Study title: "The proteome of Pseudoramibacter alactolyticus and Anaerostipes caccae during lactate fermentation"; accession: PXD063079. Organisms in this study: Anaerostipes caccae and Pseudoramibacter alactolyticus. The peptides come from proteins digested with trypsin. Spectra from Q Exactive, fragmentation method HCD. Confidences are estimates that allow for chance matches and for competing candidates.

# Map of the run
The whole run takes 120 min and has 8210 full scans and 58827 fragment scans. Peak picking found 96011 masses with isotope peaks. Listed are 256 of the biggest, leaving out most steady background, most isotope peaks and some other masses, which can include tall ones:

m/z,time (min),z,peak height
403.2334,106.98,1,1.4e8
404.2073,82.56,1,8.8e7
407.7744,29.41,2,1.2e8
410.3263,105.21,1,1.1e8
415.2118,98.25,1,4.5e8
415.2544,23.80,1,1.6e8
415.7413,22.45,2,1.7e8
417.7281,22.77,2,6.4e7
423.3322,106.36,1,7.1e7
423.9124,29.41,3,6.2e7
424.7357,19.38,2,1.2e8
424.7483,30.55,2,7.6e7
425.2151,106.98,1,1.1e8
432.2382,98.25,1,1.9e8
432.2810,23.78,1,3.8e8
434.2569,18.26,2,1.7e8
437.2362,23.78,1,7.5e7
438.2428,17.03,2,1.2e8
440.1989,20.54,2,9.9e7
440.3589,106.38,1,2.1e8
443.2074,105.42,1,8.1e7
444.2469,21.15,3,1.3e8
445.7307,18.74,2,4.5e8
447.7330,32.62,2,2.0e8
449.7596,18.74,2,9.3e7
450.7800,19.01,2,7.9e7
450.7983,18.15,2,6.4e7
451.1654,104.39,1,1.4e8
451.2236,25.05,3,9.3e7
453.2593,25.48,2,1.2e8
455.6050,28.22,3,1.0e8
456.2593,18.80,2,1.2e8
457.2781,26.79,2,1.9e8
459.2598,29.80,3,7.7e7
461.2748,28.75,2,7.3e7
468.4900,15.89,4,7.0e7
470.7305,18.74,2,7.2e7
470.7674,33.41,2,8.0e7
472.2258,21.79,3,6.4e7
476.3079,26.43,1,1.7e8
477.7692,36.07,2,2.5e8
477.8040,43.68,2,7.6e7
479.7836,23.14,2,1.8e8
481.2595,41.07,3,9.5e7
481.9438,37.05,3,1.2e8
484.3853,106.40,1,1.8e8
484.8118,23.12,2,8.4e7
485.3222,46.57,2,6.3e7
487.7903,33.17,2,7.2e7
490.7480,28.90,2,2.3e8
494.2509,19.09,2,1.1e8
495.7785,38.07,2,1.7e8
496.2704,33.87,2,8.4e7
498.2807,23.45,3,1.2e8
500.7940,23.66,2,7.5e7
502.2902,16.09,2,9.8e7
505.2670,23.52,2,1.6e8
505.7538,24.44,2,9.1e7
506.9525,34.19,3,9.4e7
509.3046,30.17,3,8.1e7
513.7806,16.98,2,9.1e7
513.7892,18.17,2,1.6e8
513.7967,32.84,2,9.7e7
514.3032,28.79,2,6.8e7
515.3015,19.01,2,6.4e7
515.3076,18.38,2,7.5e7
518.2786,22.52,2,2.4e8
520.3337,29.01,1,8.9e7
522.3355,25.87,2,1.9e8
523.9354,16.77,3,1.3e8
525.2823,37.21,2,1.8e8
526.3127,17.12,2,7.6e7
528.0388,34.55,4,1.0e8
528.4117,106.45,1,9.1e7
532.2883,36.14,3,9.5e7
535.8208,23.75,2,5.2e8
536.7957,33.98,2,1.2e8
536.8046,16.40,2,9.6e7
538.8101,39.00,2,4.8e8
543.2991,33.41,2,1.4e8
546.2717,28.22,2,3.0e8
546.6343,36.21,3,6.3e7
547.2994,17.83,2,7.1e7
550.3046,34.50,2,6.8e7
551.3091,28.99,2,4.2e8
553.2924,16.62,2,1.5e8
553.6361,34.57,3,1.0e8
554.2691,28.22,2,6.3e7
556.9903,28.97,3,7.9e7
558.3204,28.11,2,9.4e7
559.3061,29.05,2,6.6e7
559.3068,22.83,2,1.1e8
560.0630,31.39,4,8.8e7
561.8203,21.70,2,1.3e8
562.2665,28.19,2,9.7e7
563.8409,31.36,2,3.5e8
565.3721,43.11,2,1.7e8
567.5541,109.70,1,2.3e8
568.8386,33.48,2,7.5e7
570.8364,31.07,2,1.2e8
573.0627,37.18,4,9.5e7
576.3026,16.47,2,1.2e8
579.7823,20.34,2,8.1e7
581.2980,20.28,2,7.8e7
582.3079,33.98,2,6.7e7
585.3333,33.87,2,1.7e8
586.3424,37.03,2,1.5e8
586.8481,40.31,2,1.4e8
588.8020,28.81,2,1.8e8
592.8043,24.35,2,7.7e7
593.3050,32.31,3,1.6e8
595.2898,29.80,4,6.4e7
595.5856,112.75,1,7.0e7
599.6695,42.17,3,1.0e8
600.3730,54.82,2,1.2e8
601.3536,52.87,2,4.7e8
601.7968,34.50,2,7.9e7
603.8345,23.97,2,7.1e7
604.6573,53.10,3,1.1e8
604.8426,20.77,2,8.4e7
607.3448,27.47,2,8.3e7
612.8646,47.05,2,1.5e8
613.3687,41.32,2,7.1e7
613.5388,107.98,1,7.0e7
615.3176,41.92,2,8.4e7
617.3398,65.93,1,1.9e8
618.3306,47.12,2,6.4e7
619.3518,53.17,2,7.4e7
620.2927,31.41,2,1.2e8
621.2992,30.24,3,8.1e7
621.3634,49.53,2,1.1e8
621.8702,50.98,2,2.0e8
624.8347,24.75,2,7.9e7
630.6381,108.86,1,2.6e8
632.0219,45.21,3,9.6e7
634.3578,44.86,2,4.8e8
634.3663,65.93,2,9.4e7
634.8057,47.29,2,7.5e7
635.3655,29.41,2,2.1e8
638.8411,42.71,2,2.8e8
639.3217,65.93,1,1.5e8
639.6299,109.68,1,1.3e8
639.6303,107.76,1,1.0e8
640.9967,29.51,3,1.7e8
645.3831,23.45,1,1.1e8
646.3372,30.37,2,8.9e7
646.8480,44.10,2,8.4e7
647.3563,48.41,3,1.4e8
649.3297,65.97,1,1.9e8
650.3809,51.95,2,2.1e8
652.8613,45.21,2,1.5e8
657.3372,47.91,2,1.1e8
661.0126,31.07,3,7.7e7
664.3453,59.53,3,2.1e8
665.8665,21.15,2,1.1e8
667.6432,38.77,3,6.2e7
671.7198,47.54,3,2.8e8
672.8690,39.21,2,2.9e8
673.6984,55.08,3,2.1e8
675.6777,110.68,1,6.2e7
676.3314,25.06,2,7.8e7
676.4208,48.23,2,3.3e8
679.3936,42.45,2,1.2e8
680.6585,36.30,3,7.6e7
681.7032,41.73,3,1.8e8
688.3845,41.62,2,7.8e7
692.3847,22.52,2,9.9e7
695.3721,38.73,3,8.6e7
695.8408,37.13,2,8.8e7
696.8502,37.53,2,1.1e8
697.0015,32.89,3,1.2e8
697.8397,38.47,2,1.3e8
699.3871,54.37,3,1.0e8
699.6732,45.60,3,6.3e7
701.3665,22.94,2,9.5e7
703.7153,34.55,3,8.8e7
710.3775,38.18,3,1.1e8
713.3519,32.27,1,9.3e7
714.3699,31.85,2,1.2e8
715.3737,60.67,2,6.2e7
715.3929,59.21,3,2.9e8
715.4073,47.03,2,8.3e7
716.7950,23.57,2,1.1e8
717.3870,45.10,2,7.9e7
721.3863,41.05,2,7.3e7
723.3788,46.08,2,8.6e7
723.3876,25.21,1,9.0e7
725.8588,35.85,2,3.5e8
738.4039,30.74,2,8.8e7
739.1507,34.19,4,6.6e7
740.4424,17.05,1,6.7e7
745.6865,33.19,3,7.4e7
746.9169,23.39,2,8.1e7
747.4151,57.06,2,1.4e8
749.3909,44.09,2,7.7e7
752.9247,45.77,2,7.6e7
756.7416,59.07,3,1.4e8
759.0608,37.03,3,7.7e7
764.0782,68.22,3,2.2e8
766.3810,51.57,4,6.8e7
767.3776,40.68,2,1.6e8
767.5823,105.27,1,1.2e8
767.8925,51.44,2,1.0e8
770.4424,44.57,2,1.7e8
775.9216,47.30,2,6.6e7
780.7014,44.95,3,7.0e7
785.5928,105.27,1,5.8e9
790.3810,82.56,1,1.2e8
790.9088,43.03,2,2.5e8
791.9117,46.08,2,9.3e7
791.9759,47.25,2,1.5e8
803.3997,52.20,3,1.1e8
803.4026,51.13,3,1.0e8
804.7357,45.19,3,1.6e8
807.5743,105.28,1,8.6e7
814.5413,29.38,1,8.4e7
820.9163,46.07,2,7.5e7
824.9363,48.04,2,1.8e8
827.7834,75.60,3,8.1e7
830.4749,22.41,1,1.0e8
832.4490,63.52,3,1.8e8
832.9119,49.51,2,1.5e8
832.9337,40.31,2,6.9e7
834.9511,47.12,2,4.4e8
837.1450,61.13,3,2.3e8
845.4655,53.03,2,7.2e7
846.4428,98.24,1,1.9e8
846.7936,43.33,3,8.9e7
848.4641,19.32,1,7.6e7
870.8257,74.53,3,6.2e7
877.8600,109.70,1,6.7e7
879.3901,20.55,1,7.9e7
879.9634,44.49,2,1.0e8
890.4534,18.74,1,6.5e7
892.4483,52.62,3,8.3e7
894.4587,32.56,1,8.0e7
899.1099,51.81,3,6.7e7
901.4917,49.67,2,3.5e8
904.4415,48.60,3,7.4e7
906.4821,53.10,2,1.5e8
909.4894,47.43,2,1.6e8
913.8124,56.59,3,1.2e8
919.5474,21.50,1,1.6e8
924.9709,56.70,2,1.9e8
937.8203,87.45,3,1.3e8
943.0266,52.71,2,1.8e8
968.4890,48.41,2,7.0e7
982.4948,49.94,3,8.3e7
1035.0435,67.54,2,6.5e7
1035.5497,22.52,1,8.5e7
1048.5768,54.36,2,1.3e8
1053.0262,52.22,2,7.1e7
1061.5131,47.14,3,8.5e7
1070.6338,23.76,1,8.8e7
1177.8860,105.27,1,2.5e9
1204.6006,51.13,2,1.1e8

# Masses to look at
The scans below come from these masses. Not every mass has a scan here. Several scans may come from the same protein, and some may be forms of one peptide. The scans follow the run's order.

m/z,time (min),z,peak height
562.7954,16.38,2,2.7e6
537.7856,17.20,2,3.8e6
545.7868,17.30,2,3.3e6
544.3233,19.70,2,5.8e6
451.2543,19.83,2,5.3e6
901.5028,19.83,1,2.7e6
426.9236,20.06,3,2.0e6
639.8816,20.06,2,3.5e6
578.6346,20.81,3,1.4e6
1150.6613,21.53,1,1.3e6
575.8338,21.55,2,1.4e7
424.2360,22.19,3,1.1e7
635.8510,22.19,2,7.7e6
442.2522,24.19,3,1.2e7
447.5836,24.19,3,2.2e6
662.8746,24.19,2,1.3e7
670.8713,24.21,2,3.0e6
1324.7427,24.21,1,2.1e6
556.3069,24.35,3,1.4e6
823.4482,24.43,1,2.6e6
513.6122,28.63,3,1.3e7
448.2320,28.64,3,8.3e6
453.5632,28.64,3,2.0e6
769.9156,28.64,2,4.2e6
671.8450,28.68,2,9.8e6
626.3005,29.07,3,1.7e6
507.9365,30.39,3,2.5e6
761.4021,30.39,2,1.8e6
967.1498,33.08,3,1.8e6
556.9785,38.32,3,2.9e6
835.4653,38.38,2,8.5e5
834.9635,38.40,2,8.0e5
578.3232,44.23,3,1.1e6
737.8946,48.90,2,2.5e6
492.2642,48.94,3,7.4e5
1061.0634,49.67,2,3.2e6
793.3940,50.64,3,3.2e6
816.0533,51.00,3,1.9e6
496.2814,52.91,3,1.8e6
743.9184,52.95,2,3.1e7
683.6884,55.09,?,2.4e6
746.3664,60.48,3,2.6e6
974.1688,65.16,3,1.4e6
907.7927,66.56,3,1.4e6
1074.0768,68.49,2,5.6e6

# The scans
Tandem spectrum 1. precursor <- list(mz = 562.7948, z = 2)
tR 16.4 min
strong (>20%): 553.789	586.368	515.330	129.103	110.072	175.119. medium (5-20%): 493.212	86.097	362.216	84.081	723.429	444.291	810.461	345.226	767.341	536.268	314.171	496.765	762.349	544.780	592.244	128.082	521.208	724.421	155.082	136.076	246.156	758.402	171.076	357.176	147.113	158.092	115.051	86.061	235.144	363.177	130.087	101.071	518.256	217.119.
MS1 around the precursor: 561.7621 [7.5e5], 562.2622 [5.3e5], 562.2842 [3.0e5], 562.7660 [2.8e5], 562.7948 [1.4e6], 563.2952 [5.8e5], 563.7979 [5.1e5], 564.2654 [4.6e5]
Matches: unknown

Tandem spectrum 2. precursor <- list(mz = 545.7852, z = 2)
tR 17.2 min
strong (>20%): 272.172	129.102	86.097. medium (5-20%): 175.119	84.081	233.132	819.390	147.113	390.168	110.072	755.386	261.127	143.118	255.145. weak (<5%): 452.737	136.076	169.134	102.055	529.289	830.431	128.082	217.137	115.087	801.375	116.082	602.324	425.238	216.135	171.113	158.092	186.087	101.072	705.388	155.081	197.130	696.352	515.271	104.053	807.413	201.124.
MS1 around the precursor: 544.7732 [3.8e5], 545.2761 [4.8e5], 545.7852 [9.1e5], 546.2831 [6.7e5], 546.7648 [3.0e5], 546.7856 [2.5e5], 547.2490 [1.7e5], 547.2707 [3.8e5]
Matches:
1) M[Oxidation]IEVSKDPR | 0.99
Ion assignments:
y1 175.119
y2 272.172
y5 602.324
y7 830.431
b2 261.127
b3 390.168
b7 819.390
y1-NH3 158.092
y2-NH3 255.145
b2-CH4SO 197.130
b4-CH4SO 425.238
b7-H2O 801.375
a2 233.132
internal SK 216.135
Imm-K-NH3 84.081
Imm-L/I 86.097
Imm-E 102.055
Imm-M 104.053

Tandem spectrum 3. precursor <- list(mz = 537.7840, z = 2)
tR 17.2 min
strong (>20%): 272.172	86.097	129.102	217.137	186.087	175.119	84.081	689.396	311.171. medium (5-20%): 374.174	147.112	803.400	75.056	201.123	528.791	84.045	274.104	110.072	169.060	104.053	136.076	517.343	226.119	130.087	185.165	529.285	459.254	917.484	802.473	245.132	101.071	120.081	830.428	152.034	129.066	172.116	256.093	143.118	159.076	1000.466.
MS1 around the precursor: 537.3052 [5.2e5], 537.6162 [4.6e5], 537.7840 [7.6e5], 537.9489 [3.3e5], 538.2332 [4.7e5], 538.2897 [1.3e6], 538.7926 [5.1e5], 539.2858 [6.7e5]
Compared with scan 2, the neutral mass is about 16.00 Da lighter. Recurring here: scan 2's y1, y2 and y7. Moved by the same mass: scan 2's b2 to 245.132, b3 to 374.174, b7 to 803.400.
Matches:
1) MIEVSKDPR | 0.98
Ion assignments:
y1 175.119
y2 272.172
y7 830.428
b2 245.132
b3 374.174
b7 803.400
a2 217.137
Imm-E-H2O 84.045
Imm-K-NH3 84.081
Imm-L/I 86.097
Imm-M 104.053

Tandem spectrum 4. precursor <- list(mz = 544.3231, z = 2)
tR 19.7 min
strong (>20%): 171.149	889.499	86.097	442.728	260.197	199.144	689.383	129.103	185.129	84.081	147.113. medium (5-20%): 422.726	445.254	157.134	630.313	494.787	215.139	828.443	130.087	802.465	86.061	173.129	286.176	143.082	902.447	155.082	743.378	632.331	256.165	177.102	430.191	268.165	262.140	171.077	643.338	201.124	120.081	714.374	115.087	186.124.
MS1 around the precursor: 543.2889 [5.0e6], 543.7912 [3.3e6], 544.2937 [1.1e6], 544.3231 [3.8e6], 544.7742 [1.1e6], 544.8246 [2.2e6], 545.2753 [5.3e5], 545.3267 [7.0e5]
Matches:
1) VVSLGKEDLK | 0.99
Ion assignments:
y1 147.113
y2 260.197
y6 689.383
y7 802.465
y8 889.499
y8++ 445.254
y9++ 494.787
b2 199.144
b3 286.176
b8 828.443
y1-H2O 129.103
y1-NH3 130.087
b3-H2O 268.165
a2 171.149
internal SL-CO 173.129
internal GK 186.124
internal SL 201.124
internal GKED 430.191
Imm-K-NH3 84.081
Imm-L/I 86.097

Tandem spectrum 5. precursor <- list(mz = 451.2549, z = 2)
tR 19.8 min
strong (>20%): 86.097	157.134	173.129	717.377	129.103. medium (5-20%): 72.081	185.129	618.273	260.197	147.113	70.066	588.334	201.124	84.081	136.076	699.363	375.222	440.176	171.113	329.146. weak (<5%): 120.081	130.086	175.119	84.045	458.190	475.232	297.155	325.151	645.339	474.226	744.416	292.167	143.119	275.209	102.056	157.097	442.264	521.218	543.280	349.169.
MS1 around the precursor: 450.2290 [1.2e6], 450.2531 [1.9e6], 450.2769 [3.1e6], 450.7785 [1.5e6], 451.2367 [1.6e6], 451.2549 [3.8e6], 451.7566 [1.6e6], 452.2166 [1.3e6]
Matches:
1) AIEGGVDIK | 0.99
Ion assignments:
y1 147.113
y2 260.197
y3 375.222
y6 588.334
y7 717.377
b2 185.129
y1-H2O 129.103
y1-NH3 130.086
y7-H2O 699.363
a2 157.134
internal GV 157.097
internal GGVD 329.146
Imm-V 72.081
Imm-E-H2O 84.045
Imm-K-NH3 84.081
Imm-L/I 86.097
Imm-E 102.056

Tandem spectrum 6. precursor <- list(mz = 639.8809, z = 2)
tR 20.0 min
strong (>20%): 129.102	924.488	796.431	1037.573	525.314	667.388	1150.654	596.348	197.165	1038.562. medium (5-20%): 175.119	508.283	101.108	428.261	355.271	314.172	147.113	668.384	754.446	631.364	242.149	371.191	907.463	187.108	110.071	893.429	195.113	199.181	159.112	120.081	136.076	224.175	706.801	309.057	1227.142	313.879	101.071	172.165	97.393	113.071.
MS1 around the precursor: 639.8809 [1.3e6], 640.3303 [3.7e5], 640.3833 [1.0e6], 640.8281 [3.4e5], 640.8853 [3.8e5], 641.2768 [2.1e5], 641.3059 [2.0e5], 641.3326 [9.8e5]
Matches:
1) KLIQEAAPPGVR | 0.99
Ion assignments:
y1 175.119
y4 428.261
y5 525.314
y6 596.348
y7 667.388
y8 796.431
y9 924.488
y10 1037.573
y11 1150.654
b3 355.271
b7 754.446
y5-NH3 508.283
y9-NH3 907.463
b2-H2O 224.175
a1 101.108
prec-NH3++ 631.364
internal PP 195.113
internal IQ 242.149
internal IQE 371.191
Imm-Q 101.071

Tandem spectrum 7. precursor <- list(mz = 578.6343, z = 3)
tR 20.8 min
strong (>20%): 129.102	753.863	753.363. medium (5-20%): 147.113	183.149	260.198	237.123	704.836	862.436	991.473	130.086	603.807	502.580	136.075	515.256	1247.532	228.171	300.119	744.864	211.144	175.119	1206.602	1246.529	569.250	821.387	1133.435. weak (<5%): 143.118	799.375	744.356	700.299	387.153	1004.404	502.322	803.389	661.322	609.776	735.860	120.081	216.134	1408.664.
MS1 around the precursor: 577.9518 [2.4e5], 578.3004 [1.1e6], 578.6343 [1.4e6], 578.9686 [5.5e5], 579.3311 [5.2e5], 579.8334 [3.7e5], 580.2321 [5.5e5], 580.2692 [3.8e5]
Matches:
1) KVPSDSKENMDEIIK isolated at M+1 | 0.99
Ion assignments:
y1 147.113
y2 260.198
y4 502.322
y7 862.436
y8 991.473
y10 1206.602
y10++ 603.807
y11++ 661.322
y12 1408.664
y12++ 704.836
y13++ 753.363
y13+++ 502.580
b2 228.171
y1-H2O 129.102
y1-NH3 130.086
y13-H2O++ 744.356
b2-NH3 211.144
internal PSD 300.119
internal PSDS 387.153
y13-H2O++ iso1 744.864
y13++ iso1 753.863

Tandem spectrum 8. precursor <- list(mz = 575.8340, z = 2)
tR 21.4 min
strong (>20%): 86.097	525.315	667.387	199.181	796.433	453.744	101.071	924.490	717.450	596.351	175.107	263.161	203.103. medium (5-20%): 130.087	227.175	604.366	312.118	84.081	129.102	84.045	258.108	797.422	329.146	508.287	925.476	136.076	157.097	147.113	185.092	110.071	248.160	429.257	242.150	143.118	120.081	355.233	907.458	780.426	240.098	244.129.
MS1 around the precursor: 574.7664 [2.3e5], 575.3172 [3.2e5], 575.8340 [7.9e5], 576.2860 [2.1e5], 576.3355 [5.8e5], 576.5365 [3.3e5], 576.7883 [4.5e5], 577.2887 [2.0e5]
Against scan 6, this peptide measures about 128.09 Da lighter. Recurring here: that scan's y5, y6, y7, y8 and y9. Moved by the same mass: that scan's b3 to 227.175 (b2 here).
Matches:
1) LIQEAAPPGVR | 0.99
Ion assignments:
y5 525.315
y5++ 263.161
y6 596.351
y7 667.387
y8 796.433
y9 924.490
b2 227.175
b3 355.233
y5-NH3 508.287
y9-NH3 907.458
y9-H2O++ 453.744
a2 199.181
internal GV-CO 129.102
internal GV 157.097
internal QE-H2O 240.098
internal IQ 242.150
internal QE 258.108
internal QEA 329.146
Imm-E-H2O 84.045
Imm-L/I 86.097
Imm-Q 101.071

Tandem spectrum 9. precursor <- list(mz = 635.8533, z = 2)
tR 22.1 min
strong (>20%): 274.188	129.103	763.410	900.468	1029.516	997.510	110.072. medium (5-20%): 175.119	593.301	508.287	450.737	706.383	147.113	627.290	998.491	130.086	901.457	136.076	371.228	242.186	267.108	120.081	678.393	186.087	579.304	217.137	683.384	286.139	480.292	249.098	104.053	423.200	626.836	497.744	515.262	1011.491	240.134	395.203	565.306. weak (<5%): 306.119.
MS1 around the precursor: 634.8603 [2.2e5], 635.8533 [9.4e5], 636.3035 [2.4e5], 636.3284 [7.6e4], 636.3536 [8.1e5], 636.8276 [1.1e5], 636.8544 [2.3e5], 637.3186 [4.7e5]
Matches:
1) LKEHGIGFDVR | 0.99
Ion assignments:
y1 175.119
y2 274.188
y5 593.301
y6 706.383
y7 763.410
y8 900.468
y8++ 450.737
y9 1029.516
y9++ 515.262
y10++ 579.304
b2 242.186
b3 371.228
b4 508.287
b5 565.306
b6 678.393
b9 997.510
y9-H2O 1011.491
a4 480.292
prec-H2O++ 626.836
internal EH-H2O 249.098
internal EH 267.108
internal KEH 395.203
Imm-H 110.072
Imm-F 120.081

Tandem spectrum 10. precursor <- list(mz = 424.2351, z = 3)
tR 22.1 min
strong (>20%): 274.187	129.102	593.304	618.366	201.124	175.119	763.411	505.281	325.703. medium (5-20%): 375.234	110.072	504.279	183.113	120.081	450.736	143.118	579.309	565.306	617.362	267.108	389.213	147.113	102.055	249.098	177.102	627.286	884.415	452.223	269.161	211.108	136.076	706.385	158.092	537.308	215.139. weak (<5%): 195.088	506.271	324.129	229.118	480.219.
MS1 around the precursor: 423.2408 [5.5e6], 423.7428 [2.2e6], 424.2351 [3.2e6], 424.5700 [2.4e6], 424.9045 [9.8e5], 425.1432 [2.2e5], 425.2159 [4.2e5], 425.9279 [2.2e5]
Same neutral mass as scan 9, in a different charge state and at about the same time. Recurring here: that scan's b5, y1, y2, y5, y6, y7, y8++ and y10++.
Matches:
1) LKEHGIGFDVR | 0.99
Ion assignments:
y1 175.119
y2 274.187
y3 389.213
y5 593.304
y6 706.385
y7 763.411
y8++ 450.736
y10++ 579.309
b5 565.306
y1-NH3 158.092
internal HG 195.088
internal EH-H2O 249.098
internal EH 267.108
internal EHG 324.129
internal KEHG 452.223
Imm-E 102.055
Imm-H 110.072
Imm-F 120.081

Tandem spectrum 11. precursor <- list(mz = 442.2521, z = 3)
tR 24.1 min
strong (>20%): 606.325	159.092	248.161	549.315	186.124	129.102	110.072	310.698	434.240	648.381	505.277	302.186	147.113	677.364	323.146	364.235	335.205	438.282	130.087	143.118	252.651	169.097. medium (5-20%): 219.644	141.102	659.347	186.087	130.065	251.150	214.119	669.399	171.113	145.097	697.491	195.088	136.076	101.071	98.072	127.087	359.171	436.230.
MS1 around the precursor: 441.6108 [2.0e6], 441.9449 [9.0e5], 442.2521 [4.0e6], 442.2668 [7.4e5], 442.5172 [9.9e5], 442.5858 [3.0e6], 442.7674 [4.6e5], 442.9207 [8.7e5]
Matches:
1) LLHGQVATAWTK | 0.99
Ion assignments:
y1 147.113
y2 248.161
y3 434.240
y4 505.277
y5 606.325
y6 677.364
b3 364.235
b5 549.315
b6 648.381
y1-H2O 129.102
y1-NH3 130.087
y6-H2O 659.347
internal VA-CO 143.118
internal VA 171.113
internal GQ 186.087
internal HG 195.088
internal LH 251.150
internal HGQ 323.146
internal TAW 359.171
internal LHGQ 436.230
Imm-Q 101.071
Imm-H 110.072
Imm-W 159.092

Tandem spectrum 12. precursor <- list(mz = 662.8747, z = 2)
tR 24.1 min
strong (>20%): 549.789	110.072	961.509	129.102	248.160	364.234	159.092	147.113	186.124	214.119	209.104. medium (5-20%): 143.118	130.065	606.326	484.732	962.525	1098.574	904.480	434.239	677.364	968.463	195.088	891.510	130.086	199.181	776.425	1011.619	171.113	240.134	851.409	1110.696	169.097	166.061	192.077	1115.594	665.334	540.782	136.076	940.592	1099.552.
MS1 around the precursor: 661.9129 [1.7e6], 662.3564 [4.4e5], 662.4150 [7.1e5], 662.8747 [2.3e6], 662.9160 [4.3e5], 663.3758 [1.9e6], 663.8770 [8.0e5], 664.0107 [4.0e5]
The same neutral mass as scan 11, at another charge and at about the same time. Shared peaks include that scan's b3, y1, y2, y3, y5 and y6.
Matches:
1) LLHGQVATAWTK | 0.99
Ion assignments:
y1 147.113
y2 248.160
y3 434.239
y5 606.326
y6 677.364
y7 776.425
y8 904.480
y9 961.509
y10 1098.574
y10++ 549.789
b3 364.234
b9 891.510
y1-H2O 129.102
y1-NH3 130.086
y10-H2O++ 540.782
a2 199.181
internal VA-CO 143.118
internal VA 171.113
internal HG 195.088
Imm-H 110.072
Imm-W 159.092

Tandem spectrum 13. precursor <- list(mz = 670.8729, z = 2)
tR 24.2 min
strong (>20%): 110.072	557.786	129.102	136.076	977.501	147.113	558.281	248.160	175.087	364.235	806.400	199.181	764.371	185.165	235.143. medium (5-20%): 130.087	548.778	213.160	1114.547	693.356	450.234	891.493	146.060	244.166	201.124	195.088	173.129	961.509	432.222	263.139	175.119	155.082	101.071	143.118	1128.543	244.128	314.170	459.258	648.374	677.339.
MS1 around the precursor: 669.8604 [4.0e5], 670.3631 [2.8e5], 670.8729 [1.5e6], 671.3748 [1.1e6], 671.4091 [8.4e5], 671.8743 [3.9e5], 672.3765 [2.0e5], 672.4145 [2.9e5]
Relative to scan 12, the neutral mass is about 16.00 Da heavier. Shared peaks include that scan's b3, b9, y1 and y2. Moved by the same mass, divided by the ion's charge: scan 12's y3 to 450.234, y6 to 693.356, y9 to 977.501, y10 to 1114.547, y10++ to 557.786.
Matches:
1) LLHGQVATAW[Oxidation]TK | 0.90
Ion assignments:
y1 147.113
y2 248.160
y3 450.234
y6 693.356
y9 977.501
y10 1114.547
y10++ 557.786
b3 364.235
b6 648.374
b9 891.493
y1-H2O 129.102
y1-NH3 130.087
y3-H2O 432.222
y10-H2O++ 548.778
a2 199.181
internal HG 195.088
internal ATA 244.128
Imm-Q 101.071
Imm-H 110.072

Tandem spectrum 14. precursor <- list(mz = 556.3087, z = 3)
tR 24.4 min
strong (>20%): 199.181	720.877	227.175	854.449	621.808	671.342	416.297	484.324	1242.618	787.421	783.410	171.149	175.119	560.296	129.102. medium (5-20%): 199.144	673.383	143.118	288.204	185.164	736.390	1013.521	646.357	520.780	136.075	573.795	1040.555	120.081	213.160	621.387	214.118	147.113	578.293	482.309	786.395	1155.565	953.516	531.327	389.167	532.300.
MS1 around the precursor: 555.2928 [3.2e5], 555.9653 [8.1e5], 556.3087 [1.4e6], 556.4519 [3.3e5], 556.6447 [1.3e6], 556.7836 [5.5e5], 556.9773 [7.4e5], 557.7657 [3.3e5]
Matches:
1) IIVVSDSVAHDDLRK | 0.99
Ion assignments:
y1 147.113
y3 416.297
y4 531.327
y5 646.357
y6 783.410
y7 854.449
y8 953.516
y9 1040.555
y9++ 520.780
y10 1155.565
y10++ 578.293
y11 1242.618
y11++ 621.808
y12++ 671.342
y13++ 720.877
b2 227.175
y1-H2O 129.102
a2 199.181
internal VV-CO 171.149
internal IV-CO 185.164
internal VV 199.144
internal IV 213.160
internal VSDS 389.167

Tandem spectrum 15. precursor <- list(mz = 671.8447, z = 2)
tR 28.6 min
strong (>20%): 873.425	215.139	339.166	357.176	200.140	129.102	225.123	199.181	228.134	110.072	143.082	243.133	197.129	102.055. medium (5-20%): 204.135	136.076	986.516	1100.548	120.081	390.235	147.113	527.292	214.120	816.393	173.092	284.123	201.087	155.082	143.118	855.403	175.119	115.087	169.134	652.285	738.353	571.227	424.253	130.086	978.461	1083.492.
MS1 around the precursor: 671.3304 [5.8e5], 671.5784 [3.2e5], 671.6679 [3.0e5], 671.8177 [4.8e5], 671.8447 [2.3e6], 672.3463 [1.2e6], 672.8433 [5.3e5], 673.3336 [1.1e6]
Matches:
1) ELNIGSMAHSVGK | 0.99
Ion assignments:
y1 147.113
y2 204.135
y4 390.235
y9 873.425
y10 986.516
y11 1100.548
b2 243.133
b3 357.176
b8 816.393
y1-H2O 129.102
y1-NH3 130.086
b2-H2O 225.123
b3-H2O 339.166
a1 102.055
a2 215.139
internal LN-CO 200.140
internal LN 228.134
Imm-H 110.072

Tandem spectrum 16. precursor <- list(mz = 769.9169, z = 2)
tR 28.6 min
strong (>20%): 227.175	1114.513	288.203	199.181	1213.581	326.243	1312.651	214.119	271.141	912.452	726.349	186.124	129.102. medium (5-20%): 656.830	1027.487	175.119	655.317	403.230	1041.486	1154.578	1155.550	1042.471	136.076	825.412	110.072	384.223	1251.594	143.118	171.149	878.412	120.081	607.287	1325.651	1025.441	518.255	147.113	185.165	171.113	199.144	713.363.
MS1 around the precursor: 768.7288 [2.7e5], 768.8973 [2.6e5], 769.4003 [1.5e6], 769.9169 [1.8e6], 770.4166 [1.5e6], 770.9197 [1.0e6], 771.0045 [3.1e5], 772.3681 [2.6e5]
Against scan 14, this peptide measures about 128.09 Da lighter. Recurring here: that scan's b2. Shifted by that mass: that scan's y6 to 655.317 (y5 here), y7 to 726.349 (y6 here), y8 to 825.412 (y7 here), y9 to 912.452 (y8 here), y10 to 1027.487 (y9 here).
Matches:
1) IIVVSDSVAHDDLR | 0.99
Ion assignments:
y1 175.119
y2 288.203
y3 403.230
y4 518.255
y5 655.317
y6 726.349
y7 825.412
y8 912.452
y9 1027.487
y10 1114.513
y11 1213.581
y11++ 607.287
y12 1312.651
y12++ 656.830
y13++ 713.363
b2 227.175
b3 326.243
a2 199.181
internal VA-CO 143.118
internal VA 171.113
internal VV-CO 171.149
internal VV 199.144
Imm-H 110.072

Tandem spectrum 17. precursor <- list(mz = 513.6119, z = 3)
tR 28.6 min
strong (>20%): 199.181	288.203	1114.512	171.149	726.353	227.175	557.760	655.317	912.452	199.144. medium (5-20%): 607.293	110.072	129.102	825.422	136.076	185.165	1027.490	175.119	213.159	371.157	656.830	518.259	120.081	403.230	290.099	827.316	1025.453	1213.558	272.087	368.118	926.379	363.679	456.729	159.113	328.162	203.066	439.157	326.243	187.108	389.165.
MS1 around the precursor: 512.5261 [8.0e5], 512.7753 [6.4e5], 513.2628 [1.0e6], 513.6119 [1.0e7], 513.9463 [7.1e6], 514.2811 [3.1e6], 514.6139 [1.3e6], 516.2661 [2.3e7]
Same neutral mass as scan 16, at another charge and at about the same time. Shared peaks include scan 16's y5, y6, y7, y8, y9, y10, y11++ and y12++.
Matches:
1) IIVVSDSVAHDDLR | 0.99
Ion assignments:
y1 175.119
y2 288.203
y3 403.230
y4 518.259
y5 655.317
y5++ 328.162
y6 726.353
y6++ 363.679
y7 825.422
y8 912.452
y8++ 456.729
y9 1027.490
y10 1114.512
y10++ 557.760
y11++ 607.293
y12++ 656.830
b2 227.175
b3 326.243
a2 199.181
internal VS-CO 159.113
internal VV-CO 171.149
internal IV-CO 185.165
internal VS 187.108
internal VV 199.144
internal SD 203.066
internal IV 213.159
internal SDS-H2O 272.087
internal SDS 290.099
internal HDD 368.118
internal VSDS 389.165
internal AHDD 439.157
Imm-H 110.072

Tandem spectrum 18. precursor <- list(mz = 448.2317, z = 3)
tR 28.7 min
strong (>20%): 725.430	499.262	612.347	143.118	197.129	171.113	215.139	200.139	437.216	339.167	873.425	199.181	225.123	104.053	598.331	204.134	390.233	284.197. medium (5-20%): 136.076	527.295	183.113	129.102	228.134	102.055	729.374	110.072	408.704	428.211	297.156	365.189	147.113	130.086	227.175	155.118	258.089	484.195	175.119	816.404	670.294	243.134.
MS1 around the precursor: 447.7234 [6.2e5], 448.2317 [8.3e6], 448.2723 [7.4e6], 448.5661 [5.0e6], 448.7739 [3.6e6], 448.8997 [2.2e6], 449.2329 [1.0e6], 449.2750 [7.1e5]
Same neutral mass as scan 15, in a different charge state and at about the same time. Recurring here: that scan's b2, y1, y2, y4 and y9.
Matches:
1) ELNIGSMAHSVGK | 0.99
Ion assignments:
y1 147.113
y2 204.134
y4 390.233
y5 527.295
y6 598.331
y7 729.374
y7++ 365.189
y8++ 408.704
y9 873.425
y9++ 437.216
b2 243.134
y1-H2O 129.102
y1-NH3 130.086
y9-H2O++ 428.211
b2-H2O 225.123
b3-H2O 339.167
a1 102.055
a2 215.139
Imm-M 104.053
Imm-H 110.072

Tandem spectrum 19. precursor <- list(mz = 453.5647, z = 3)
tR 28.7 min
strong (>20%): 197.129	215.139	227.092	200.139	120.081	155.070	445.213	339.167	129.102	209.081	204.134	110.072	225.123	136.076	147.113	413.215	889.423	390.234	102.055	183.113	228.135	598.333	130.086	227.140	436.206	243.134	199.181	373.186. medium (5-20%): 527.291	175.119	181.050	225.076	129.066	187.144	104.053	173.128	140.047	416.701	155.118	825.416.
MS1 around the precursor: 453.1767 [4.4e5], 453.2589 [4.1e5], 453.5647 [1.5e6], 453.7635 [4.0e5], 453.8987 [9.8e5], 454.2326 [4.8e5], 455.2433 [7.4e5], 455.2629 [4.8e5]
Relative to scan 15, this peptide measures about 16.00 Da heavier. Recurring here: scan 15's b2, y1, y2 and y4. Moved by the same mass: scan 15's y9 to 889.423.
Matches:
1) ELNIGSM[Oxidation]AHSVGK | 0.99
Ion assignments:
y1 147.113
y2 204.134
y4 390.234
y6 598.333
y7++ 373.186
y8++ 416.701
y9 889.423
y9++ 445.213
b2 243.134
b5 527.291
y1-H2O 129.102
y1-NH3 130.086
y9-CH4SO 825.416
y9-CH4SO++ 413.215
y9-H2O++ 436.206
b2-H2O 225.123
b3-H2O 339.167
a1 102.055
a2 215.139
internal LN-CO 200.139
internal LN 228.135
Imm-M 104.053
Imm-H 110.072

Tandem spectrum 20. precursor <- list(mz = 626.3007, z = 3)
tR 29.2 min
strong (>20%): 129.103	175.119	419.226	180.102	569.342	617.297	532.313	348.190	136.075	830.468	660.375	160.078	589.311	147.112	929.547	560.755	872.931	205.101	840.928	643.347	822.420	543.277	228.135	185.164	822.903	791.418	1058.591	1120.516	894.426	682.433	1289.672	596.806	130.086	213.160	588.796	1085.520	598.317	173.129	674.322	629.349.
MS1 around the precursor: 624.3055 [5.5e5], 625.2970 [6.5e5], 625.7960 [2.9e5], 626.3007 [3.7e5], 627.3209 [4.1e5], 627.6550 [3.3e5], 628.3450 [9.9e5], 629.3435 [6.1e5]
Matches:
1) MTM[Oxidation]ETAHEVAVQIAGSGK isolated at M+1 | 0.80
2) MTMETAH[Oxidation]EVAVQIAGSGK isolated at M+1 | 0.10
Ion assignments, assuming the first:
y1 147.112
y4 348.190
y5 419.226
y6 532.313
y7 660.375
y9 830.468
y10 929.547
y11 1058.591
y12++ 598.317
y16++ 822.420
y17++ 872.931
y1-H2O 129.103
y1-NH3 130.086
y7-NH3 643.347
y12-H2O++ 589.311
a2 205.101

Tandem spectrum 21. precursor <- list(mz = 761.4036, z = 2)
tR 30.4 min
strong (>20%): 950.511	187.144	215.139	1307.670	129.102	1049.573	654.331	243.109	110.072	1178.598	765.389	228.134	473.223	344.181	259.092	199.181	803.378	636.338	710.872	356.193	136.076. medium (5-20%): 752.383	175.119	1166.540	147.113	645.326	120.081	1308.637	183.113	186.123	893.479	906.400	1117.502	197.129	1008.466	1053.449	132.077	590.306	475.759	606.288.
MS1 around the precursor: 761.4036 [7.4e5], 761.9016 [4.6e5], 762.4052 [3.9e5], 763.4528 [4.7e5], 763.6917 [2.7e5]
Matches:
1) TLEEVGKEFNVTR | 0.99
Ion assignments:
y1 175.119
y5 636.338
y6 765.389
y7 893.479
y8 950.511
y8++ 475.759
y9 1049.573
y10 1178.598
y11 1307.670
y11++ 654.331
y12++ 710.872
b2 215.139
b3 344.181
b4 473.223
y11-H2O++ 645.326
b2-H2O 197.129
a2 187.144
prec-H2O++ 752.383
internal GK 186.123
internal EE 259.092
Imm-F 120.081

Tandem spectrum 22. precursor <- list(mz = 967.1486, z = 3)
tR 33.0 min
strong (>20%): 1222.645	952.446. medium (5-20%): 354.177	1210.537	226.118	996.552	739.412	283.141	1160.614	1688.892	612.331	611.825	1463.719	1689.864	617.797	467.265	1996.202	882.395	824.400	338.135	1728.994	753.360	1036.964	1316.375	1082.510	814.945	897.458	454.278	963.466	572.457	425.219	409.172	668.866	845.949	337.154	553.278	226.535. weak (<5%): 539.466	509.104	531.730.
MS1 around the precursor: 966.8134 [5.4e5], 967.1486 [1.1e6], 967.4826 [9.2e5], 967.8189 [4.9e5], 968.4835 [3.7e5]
Matches:
1) EEPAAGQQAEAQPQGAIPEGTVLGDGHIK isolated at M+1 | 0.60
Ion assignments:
y4 454.278
y7 739.412
y10 996.552
y12 1222.645
y12++ 611.825
y17 1688.892
b9 882.395
b12 1210.537
b3-H2O 338.135
b4-H2O 409.172
internal QP 226.118
internal PQG 283.141
internal QPQ 354.177
internal PQGAI 467.265
internal PAAGQQ 553.278
y12++ iso1 612.331

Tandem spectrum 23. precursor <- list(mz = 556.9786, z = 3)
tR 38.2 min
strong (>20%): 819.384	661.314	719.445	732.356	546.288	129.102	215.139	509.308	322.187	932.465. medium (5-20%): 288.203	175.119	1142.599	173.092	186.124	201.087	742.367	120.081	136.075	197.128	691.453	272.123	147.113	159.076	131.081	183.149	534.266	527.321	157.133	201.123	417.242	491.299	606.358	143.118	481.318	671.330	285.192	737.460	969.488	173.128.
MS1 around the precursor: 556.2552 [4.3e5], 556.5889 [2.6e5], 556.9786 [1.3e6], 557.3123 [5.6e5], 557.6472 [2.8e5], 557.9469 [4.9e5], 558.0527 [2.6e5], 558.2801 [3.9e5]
Matches:
1) EIGKVPLLSADEEIR | 0.99
Ion assignments:
y1 175.119
y2 288.203
y3 417.242
y4 546.288
y5 661.314
y6 732.356
y7 819.384
y8 932.465
y10 1142.599
b5 527.321
b7 737.460
b5-H2O 509.308
b6-H2O 606.358
b7-H2O 719.445
a2 215.139
internal SA-CO 131.081
internal SA 159.076
internal LS-CO 173.128
internal GK 186.124
internal VP 197.128
internal LS 201.123
internal GKV 285.192

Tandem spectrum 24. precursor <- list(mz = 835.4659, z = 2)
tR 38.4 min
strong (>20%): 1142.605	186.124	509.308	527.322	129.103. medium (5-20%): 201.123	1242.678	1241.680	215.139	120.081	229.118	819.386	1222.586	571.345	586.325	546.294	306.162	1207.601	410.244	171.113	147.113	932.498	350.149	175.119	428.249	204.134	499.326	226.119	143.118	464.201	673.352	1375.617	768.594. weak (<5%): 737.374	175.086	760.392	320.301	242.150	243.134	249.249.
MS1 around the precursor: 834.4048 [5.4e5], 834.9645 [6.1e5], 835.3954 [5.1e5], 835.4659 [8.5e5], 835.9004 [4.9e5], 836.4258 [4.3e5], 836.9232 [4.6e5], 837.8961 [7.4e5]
Matches:
1) EIGKVPLLSADEEIR isolated at M+1 | 0.90
Ion assignments:
y1 175.119
y4 546.294
y7 819.386
y10 1142.605
y11 1241.680
b2 243.134
b4 428.249
b5 527.322
b4-H2O 410.244
b5-H2O 509.308
a2 215.139
a5 499.326
internal IG-CO 143.118
internal IG 171.113
internal GK 186.124
internal LS 201.123
y11 iso1 1242.678

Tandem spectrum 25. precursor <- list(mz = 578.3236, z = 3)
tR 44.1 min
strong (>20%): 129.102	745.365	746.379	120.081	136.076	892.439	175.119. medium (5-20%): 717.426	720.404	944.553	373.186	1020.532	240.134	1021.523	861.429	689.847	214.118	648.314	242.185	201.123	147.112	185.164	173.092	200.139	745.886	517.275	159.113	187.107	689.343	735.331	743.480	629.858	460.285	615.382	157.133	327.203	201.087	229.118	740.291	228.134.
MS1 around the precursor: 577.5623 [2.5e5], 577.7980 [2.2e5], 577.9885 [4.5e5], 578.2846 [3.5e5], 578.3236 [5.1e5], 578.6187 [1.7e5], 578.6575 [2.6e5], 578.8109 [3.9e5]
Matches:
1) LKLDIEKFPMNLDR isolated at M+1 | 0.99
Ion assignments:
y1 175.119
y4 517.275
y5 648.314
y6 745.365
y6++ 373.186
y7 892.439
y8 1020.532
y11++ 689.343
y12++ 745.886
b2 242.185
Imm-F 120.081
y11++ iso1 689.847

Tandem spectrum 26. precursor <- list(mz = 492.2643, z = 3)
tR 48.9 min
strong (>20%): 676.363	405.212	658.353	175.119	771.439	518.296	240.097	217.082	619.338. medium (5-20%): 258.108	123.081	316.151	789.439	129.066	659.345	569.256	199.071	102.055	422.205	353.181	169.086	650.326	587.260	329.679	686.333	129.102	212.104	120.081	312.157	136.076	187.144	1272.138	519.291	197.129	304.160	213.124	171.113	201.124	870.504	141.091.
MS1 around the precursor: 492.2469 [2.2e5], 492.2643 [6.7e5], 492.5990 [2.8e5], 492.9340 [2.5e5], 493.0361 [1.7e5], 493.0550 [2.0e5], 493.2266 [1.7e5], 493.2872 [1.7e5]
Matches:
1) EQLSEVLGTLTER | 0.99
Ion assignments:
y1 175.119
y2 304.160
y3 405.212
y4 518.296
y5 619.338
y6 676.363
y7 789.439
b2 258.108
b5 587.260
b6 686.333
y6-H2O 658.353
y6-NH3 659.345
y6-H2O++ 329.679
y7-H2O 771.439
y8-H2O 870.504
b2-H2O 240.097
b3-H2O 353.181
b5-H2O 569.256
a1 102.055
internal LG 171.113
internal SE-H2O 199.071
internal LS 201.124
internal SE 217.082
internal SEV 316.151

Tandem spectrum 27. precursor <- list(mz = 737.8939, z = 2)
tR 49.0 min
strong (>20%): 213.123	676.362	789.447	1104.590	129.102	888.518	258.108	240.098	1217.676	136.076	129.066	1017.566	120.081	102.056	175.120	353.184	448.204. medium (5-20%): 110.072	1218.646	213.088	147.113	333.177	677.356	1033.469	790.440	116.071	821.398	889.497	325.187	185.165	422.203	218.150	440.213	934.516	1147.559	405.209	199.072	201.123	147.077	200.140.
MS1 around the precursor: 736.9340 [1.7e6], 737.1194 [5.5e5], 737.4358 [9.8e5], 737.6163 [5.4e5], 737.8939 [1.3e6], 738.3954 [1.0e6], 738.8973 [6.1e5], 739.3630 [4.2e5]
Same neutral mass as scan 26, at another charge and at about the same time. The peaks in common include scan 26's b2, y1, y3, y6 and y7.
Matches:
1) EQLSEVLGTLTER | 0.99
Ion assignments:
y1 175.120
y3 405.209
y6 676.362
y7 789.447
y8 888.518
y9 1017.566
y10 1104.590
y11 1217.676
b2 258.108
b2-H2O 240.098
b3-H2O 353.184
b4-H2O 440.213
a1 102.056
internal LS 201.123

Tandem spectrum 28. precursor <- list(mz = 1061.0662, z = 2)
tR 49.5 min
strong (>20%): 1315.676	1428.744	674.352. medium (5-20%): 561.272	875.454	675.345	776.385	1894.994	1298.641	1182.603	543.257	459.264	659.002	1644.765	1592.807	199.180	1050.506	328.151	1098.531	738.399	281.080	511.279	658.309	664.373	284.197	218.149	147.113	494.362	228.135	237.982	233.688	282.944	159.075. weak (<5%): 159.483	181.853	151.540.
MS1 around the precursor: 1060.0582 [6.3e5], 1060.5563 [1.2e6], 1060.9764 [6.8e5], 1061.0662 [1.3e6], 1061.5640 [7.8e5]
Matches:
1) ILGTGSYLPETIVTNDDLAK isolated at M+1 | 0.90
Ion assignments:
y1 147.113
y2 218.149
y7 776.385
y8 875.454
y12 1315.676
y13 1428.744
b3 284.197
y6-NH3 658.309
y12-NH3 1298.641
b6-H2O 511.279
b7-H2O 674.352
a2 199.180
internal GT 159.075
internal PET 328.151

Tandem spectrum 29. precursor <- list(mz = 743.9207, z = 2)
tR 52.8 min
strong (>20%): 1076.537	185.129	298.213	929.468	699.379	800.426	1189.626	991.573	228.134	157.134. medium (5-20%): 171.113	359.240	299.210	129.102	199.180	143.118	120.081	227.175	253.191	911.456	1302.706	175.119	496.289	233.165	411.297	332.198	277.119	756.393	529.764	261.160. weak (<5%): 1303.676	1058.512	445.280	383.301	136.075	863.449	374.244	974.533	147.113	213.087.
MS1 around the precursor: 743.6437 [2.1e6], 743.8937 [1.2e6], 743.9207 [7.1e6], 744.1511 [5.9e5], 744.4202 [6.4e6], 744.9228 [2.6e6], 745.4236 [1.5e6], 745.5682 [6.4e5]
Matches:
1) ALLLFETPQDALR | 0.99
Ion assignments:
y1 175.119
y3 359.240
y6 699.379
y7 800.426
y8 929.468
y9 1076.537
y10 1189.626
y11 1302.706
b2 185.129
b3 298.213
b4 411.297
y8-H2O 911.456
y9-H2O++ 529.764
a2 157.134
a4 383.301
internal LL-CO 199.180
internal LL 227.175
internal LF-CO 233.165
internal LF 261.160
internal FE 277.119
internal LLF 374.244
Imm-F 120.081

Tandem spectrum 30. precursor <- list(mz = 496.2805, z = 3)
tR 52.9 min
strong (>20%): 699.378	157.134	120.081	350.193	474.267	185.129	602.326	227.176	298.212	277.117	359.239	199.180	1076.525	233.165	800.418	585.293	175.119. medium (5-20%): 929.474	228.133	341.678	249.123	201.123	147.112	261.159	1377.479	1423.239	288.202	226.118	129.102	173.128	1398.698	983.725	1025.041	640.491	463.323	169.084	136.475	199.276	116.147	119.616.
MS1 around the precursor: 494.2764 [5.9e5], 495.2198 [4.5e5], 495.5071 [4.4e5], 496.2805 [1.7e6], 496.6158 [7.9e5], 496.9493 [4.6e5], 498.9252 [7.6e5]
The same neutral mass as scan 29, at another charge and at about the same time. Shared peaks include scan 29's b2, b3, y1, y3, y6, y7, y8 and y9.
Matches:
1) ALLLFETPQDALR | 0.99
Ion assignments:
y1 175.119
y2 288.202
y3 359.239
y4 474.267
y5 602.326
y6 699.378
y6++ 350.193
y7 800.418
y8 929.474
y9 1076.525
b2 185.129
b3 298.212
y5-NH3 585.293
y6-NH3++ 341.678
a2 157.134
internal LL-CO 199.180
internal PQ 226.118
internal LL 227.176
internal LF-CO 233.165
internal FE-CO 249.123
internal LF 261.159
internal FE 277.117
Imm-F 120.081

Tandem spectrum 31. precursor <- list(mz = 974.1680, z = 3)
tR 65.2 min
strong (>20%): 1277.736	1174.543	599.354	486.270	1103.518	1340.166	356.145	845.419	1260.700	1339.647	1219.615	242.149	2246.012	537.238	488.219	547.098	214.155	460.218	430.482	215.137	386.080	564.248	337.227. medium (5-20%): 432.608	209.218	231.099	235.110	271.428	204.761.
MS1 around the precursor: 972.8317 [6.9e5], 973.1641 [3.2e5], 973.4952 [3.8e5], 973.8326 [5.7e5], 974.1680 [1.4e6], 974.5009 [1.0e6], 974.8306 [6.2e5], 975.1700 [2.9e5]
Matches:
1) QLLQELGREPLPEEIAEEMDIPVDR isolated at M+1 | 0.90
Ion assignments:
y4 486.270
y5 599.354
y7 845.419
y9 1103.518
y10 1174.543
y23++ 1339.647
b2 242.149
b11 1277.736
b3-H2O 337.227
b11-NH3 1260.700
a2 214.155
internal PEE 356.145

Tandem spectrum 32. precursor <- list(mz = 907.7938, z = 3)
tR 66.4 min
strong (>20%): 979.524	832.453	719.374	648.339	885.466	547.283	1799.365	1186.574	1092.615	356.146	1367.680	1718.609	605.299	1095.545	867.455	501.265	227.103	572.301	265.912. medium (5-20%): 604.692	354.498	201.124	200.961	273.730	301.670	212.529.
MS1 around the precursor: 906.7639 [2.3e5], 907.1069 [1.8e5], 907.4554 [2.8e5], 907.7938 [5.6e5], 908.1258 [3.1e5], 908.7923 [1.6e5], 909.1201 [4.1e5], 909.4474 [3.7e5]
Matches:
1) EALKESGVAPEELDC[Carbamidomethyl]IFLATLSGDR isolated at M+1 | 0.90
Ion assignments:
y5 547.283
y6 648.339
y7 719.374
y8 832.453
y9 979.524
y10 1092.615
y12 1367.680
b9 885.466
b9-H2O 867.455
internal LS 201.124
internal PE 227.103
internal PEE 356.146

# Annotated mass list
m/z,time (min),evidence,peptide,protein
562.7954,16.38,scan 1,unassigned,-
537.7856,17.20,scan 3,MIEVSKDPR,PTS system mannose-specific EIIAB component (B0MJ13)
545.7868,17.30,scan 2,M[Oxidation]IEVSKDPR,PTS system mannose-specific EIIAB component (B0MJ13)
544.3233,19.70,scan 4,VVSLGKEDLK,PTS system mannose-specific EIIAB component (B0MJ13)
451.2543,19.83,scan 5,AIEGGVDIK,PTS system mannose-specific EIIAB component (B0MJ13)
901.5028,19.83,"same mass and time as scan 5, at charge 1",AIEGGVDIK,PTS system mannose-specific EIIAB component (B0MJ13)
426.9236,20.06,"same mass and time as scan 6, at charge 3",KLIQEAAPPGVR,PTS system mannose-specific EIIAB component (B0MJ13)
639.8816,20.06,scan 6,KLIQEAAPPGVR,PTS system mannose-specific EIIAB component (B0MJ13)
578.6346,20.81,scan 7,KVPSDSKENMDEIIK isolated at M+1,PTS system mannose-specific EIIAB component (B0MJ13)
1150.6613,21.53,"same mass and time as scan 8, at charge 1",LIQEAAPPGVR,PTS system mannose-specific EIIAB component (B0MJ13)
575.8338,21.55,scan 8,LIQEAAPPGVR,PTS system mannose-specific EIIAB component (B0MJ13)
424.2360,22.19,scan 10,LKEHGIGFDVR,PTS system mannose-specific EIIAB component (B0MJ13)
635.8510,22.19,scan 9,LKEHGIGFDVR,PTS system mannose-specific EIIAB component (B0MJ13)
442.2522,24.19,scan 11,LLHGQVATAWTK,PTS system mannose-specific EIIAB component (B0MJ13)
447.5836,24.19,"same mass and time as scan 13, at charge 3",LLHGQVATAW[Oxidation]TK,PTS system mannose-specific EIIAB component (B0MJ13)
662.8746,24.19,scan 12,LLHGQVATAWTK,PTS system mannose-specific EIIAB component (B0MJ13)
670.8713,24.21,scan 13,LLHGQVATAW[Oxidation]TK,PTS system mannose-specific EIIAB component (B0MJ13)
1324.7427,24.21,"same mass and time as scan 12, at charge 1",LLHGQVATAWTK,PTS system mannose-specific EIIAB component (B0MJ13)
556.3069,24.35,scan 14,IIVVSDSVAHDDLRK,PTS system mannose-specific EIIAB component (B0MJ13)
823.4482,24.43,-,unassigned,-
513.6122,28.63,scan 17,IIVVSDSVAHDDLR,PTS system mannose-specific EIIAB component (B0MJ13)
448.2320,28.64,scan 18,ELNIGSMAHSVGK,PTS system mannose-specific EIIAB component (B0MJ13)
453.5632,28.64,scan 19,ELNIGSM[Oxidation]AHSVGK,PTS system mannose-specific EIIAB component (B0MJ13)
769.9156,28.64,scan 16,IIVVSDSVAHDDLR,PTS system mannose-specific EIIAB component (B0MJ13)
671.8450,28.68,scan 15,ELNIGSMAHSVGK,PTS system mannose-specific EIIAB component (B0MJ13)
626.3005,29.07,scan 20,MTM[Oxidation]ETAHEVAVQIAGSGK isolated at M+1 (site uncertain),PTS system mannose-specific EIIAB component (B0MJ13)
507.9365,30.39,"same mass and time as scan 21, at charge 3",TLEEVGKEFNVTR,rpoD
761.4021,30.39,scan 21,TLEEVGKEFNVTR,rpoD
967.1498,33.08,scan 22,EEPAAGQQAEAQPQGAIPEGTVLGDGHIK isolated at M+1 (uncertain),"PTS system mannose-specific EIIAB component (B0MJ13), if the peptide is right"
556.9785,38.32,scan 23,EIGKVPLLSADEEIR,rpoD
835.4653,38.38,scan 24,EIGKVPLLSADEEIR isolated at M+1,rpoD
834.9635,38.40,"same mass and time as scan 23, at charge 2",EIGKVPLLSADEEIR,rpoD
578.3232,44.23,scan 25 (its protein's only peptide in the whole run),LKLDIEKFPMNLDR isolated at M+1,fabH (rests on one peptide)
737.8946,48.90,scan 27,EQLSEVLGTLTER,rpoD
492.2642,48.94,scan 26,EQLSEVLGTLTER,rpoD
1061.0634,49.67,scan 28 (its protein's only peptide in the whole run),ILGTGSYLPETIVTNDDLAK isolated at M+1,fabH (rests on one peptide)
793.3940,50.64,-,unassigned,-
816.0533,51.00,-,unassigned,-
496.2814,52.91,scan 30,ALLLFETPQDALR,PTS system mannose-specific EIIAB component (B0MJ13)
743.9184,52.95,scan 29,ALLLFETPQDALR,PTS system mannose-specific EIIAB component (B0MJ13)
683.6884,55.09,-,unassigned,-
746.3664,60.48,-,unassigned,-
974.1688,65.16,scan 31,QLLQELGREPLPEEIAEEMDIPVDR isolated at M+1,rpoD
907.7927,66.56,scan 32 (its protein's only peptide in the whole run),EALKESGVAPEELDC[Carbamidomethyl]IFLATLSGDR isolated at M+1,fabH (rests on one peptide)
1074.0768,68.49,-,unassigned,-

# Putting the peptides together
- Scans 2, 3, 4, 5, 6, 7, 8, 9, 10, 11, 12, 13, 14, 15, 16, 17, 18, 19, 20, 29 and 30: 13 peptides of PTS system mannose-specific EIIAB component (ANACAC_03618, B0MJ13, Anaerostipes caccae). These scans cover residues 106-123, 175-186, 193-219, 228-236, 242-276, 282-291 and 296-321 of its 328 residues. Scan 22 may belong here too.
- Scans 21, 23, 24, 26, 27 and 31: 4 peptides of RNA polymerase sigma factor SigA (rpoD, B0ME78, Anaerostipes caccae). These scans cover residues 107-121, 227-251, 300-312 and 330-342 of its 370 residues.
- Scans 25, 28 and 32: 3 peptides of Beta-ketoacyl-[acyl-carrier-protein] synthase III (fabH, B0ME93, Anaerostipes caccae). These scans cover residues 5-24, 60-84 and 261-274 of its 320 residues.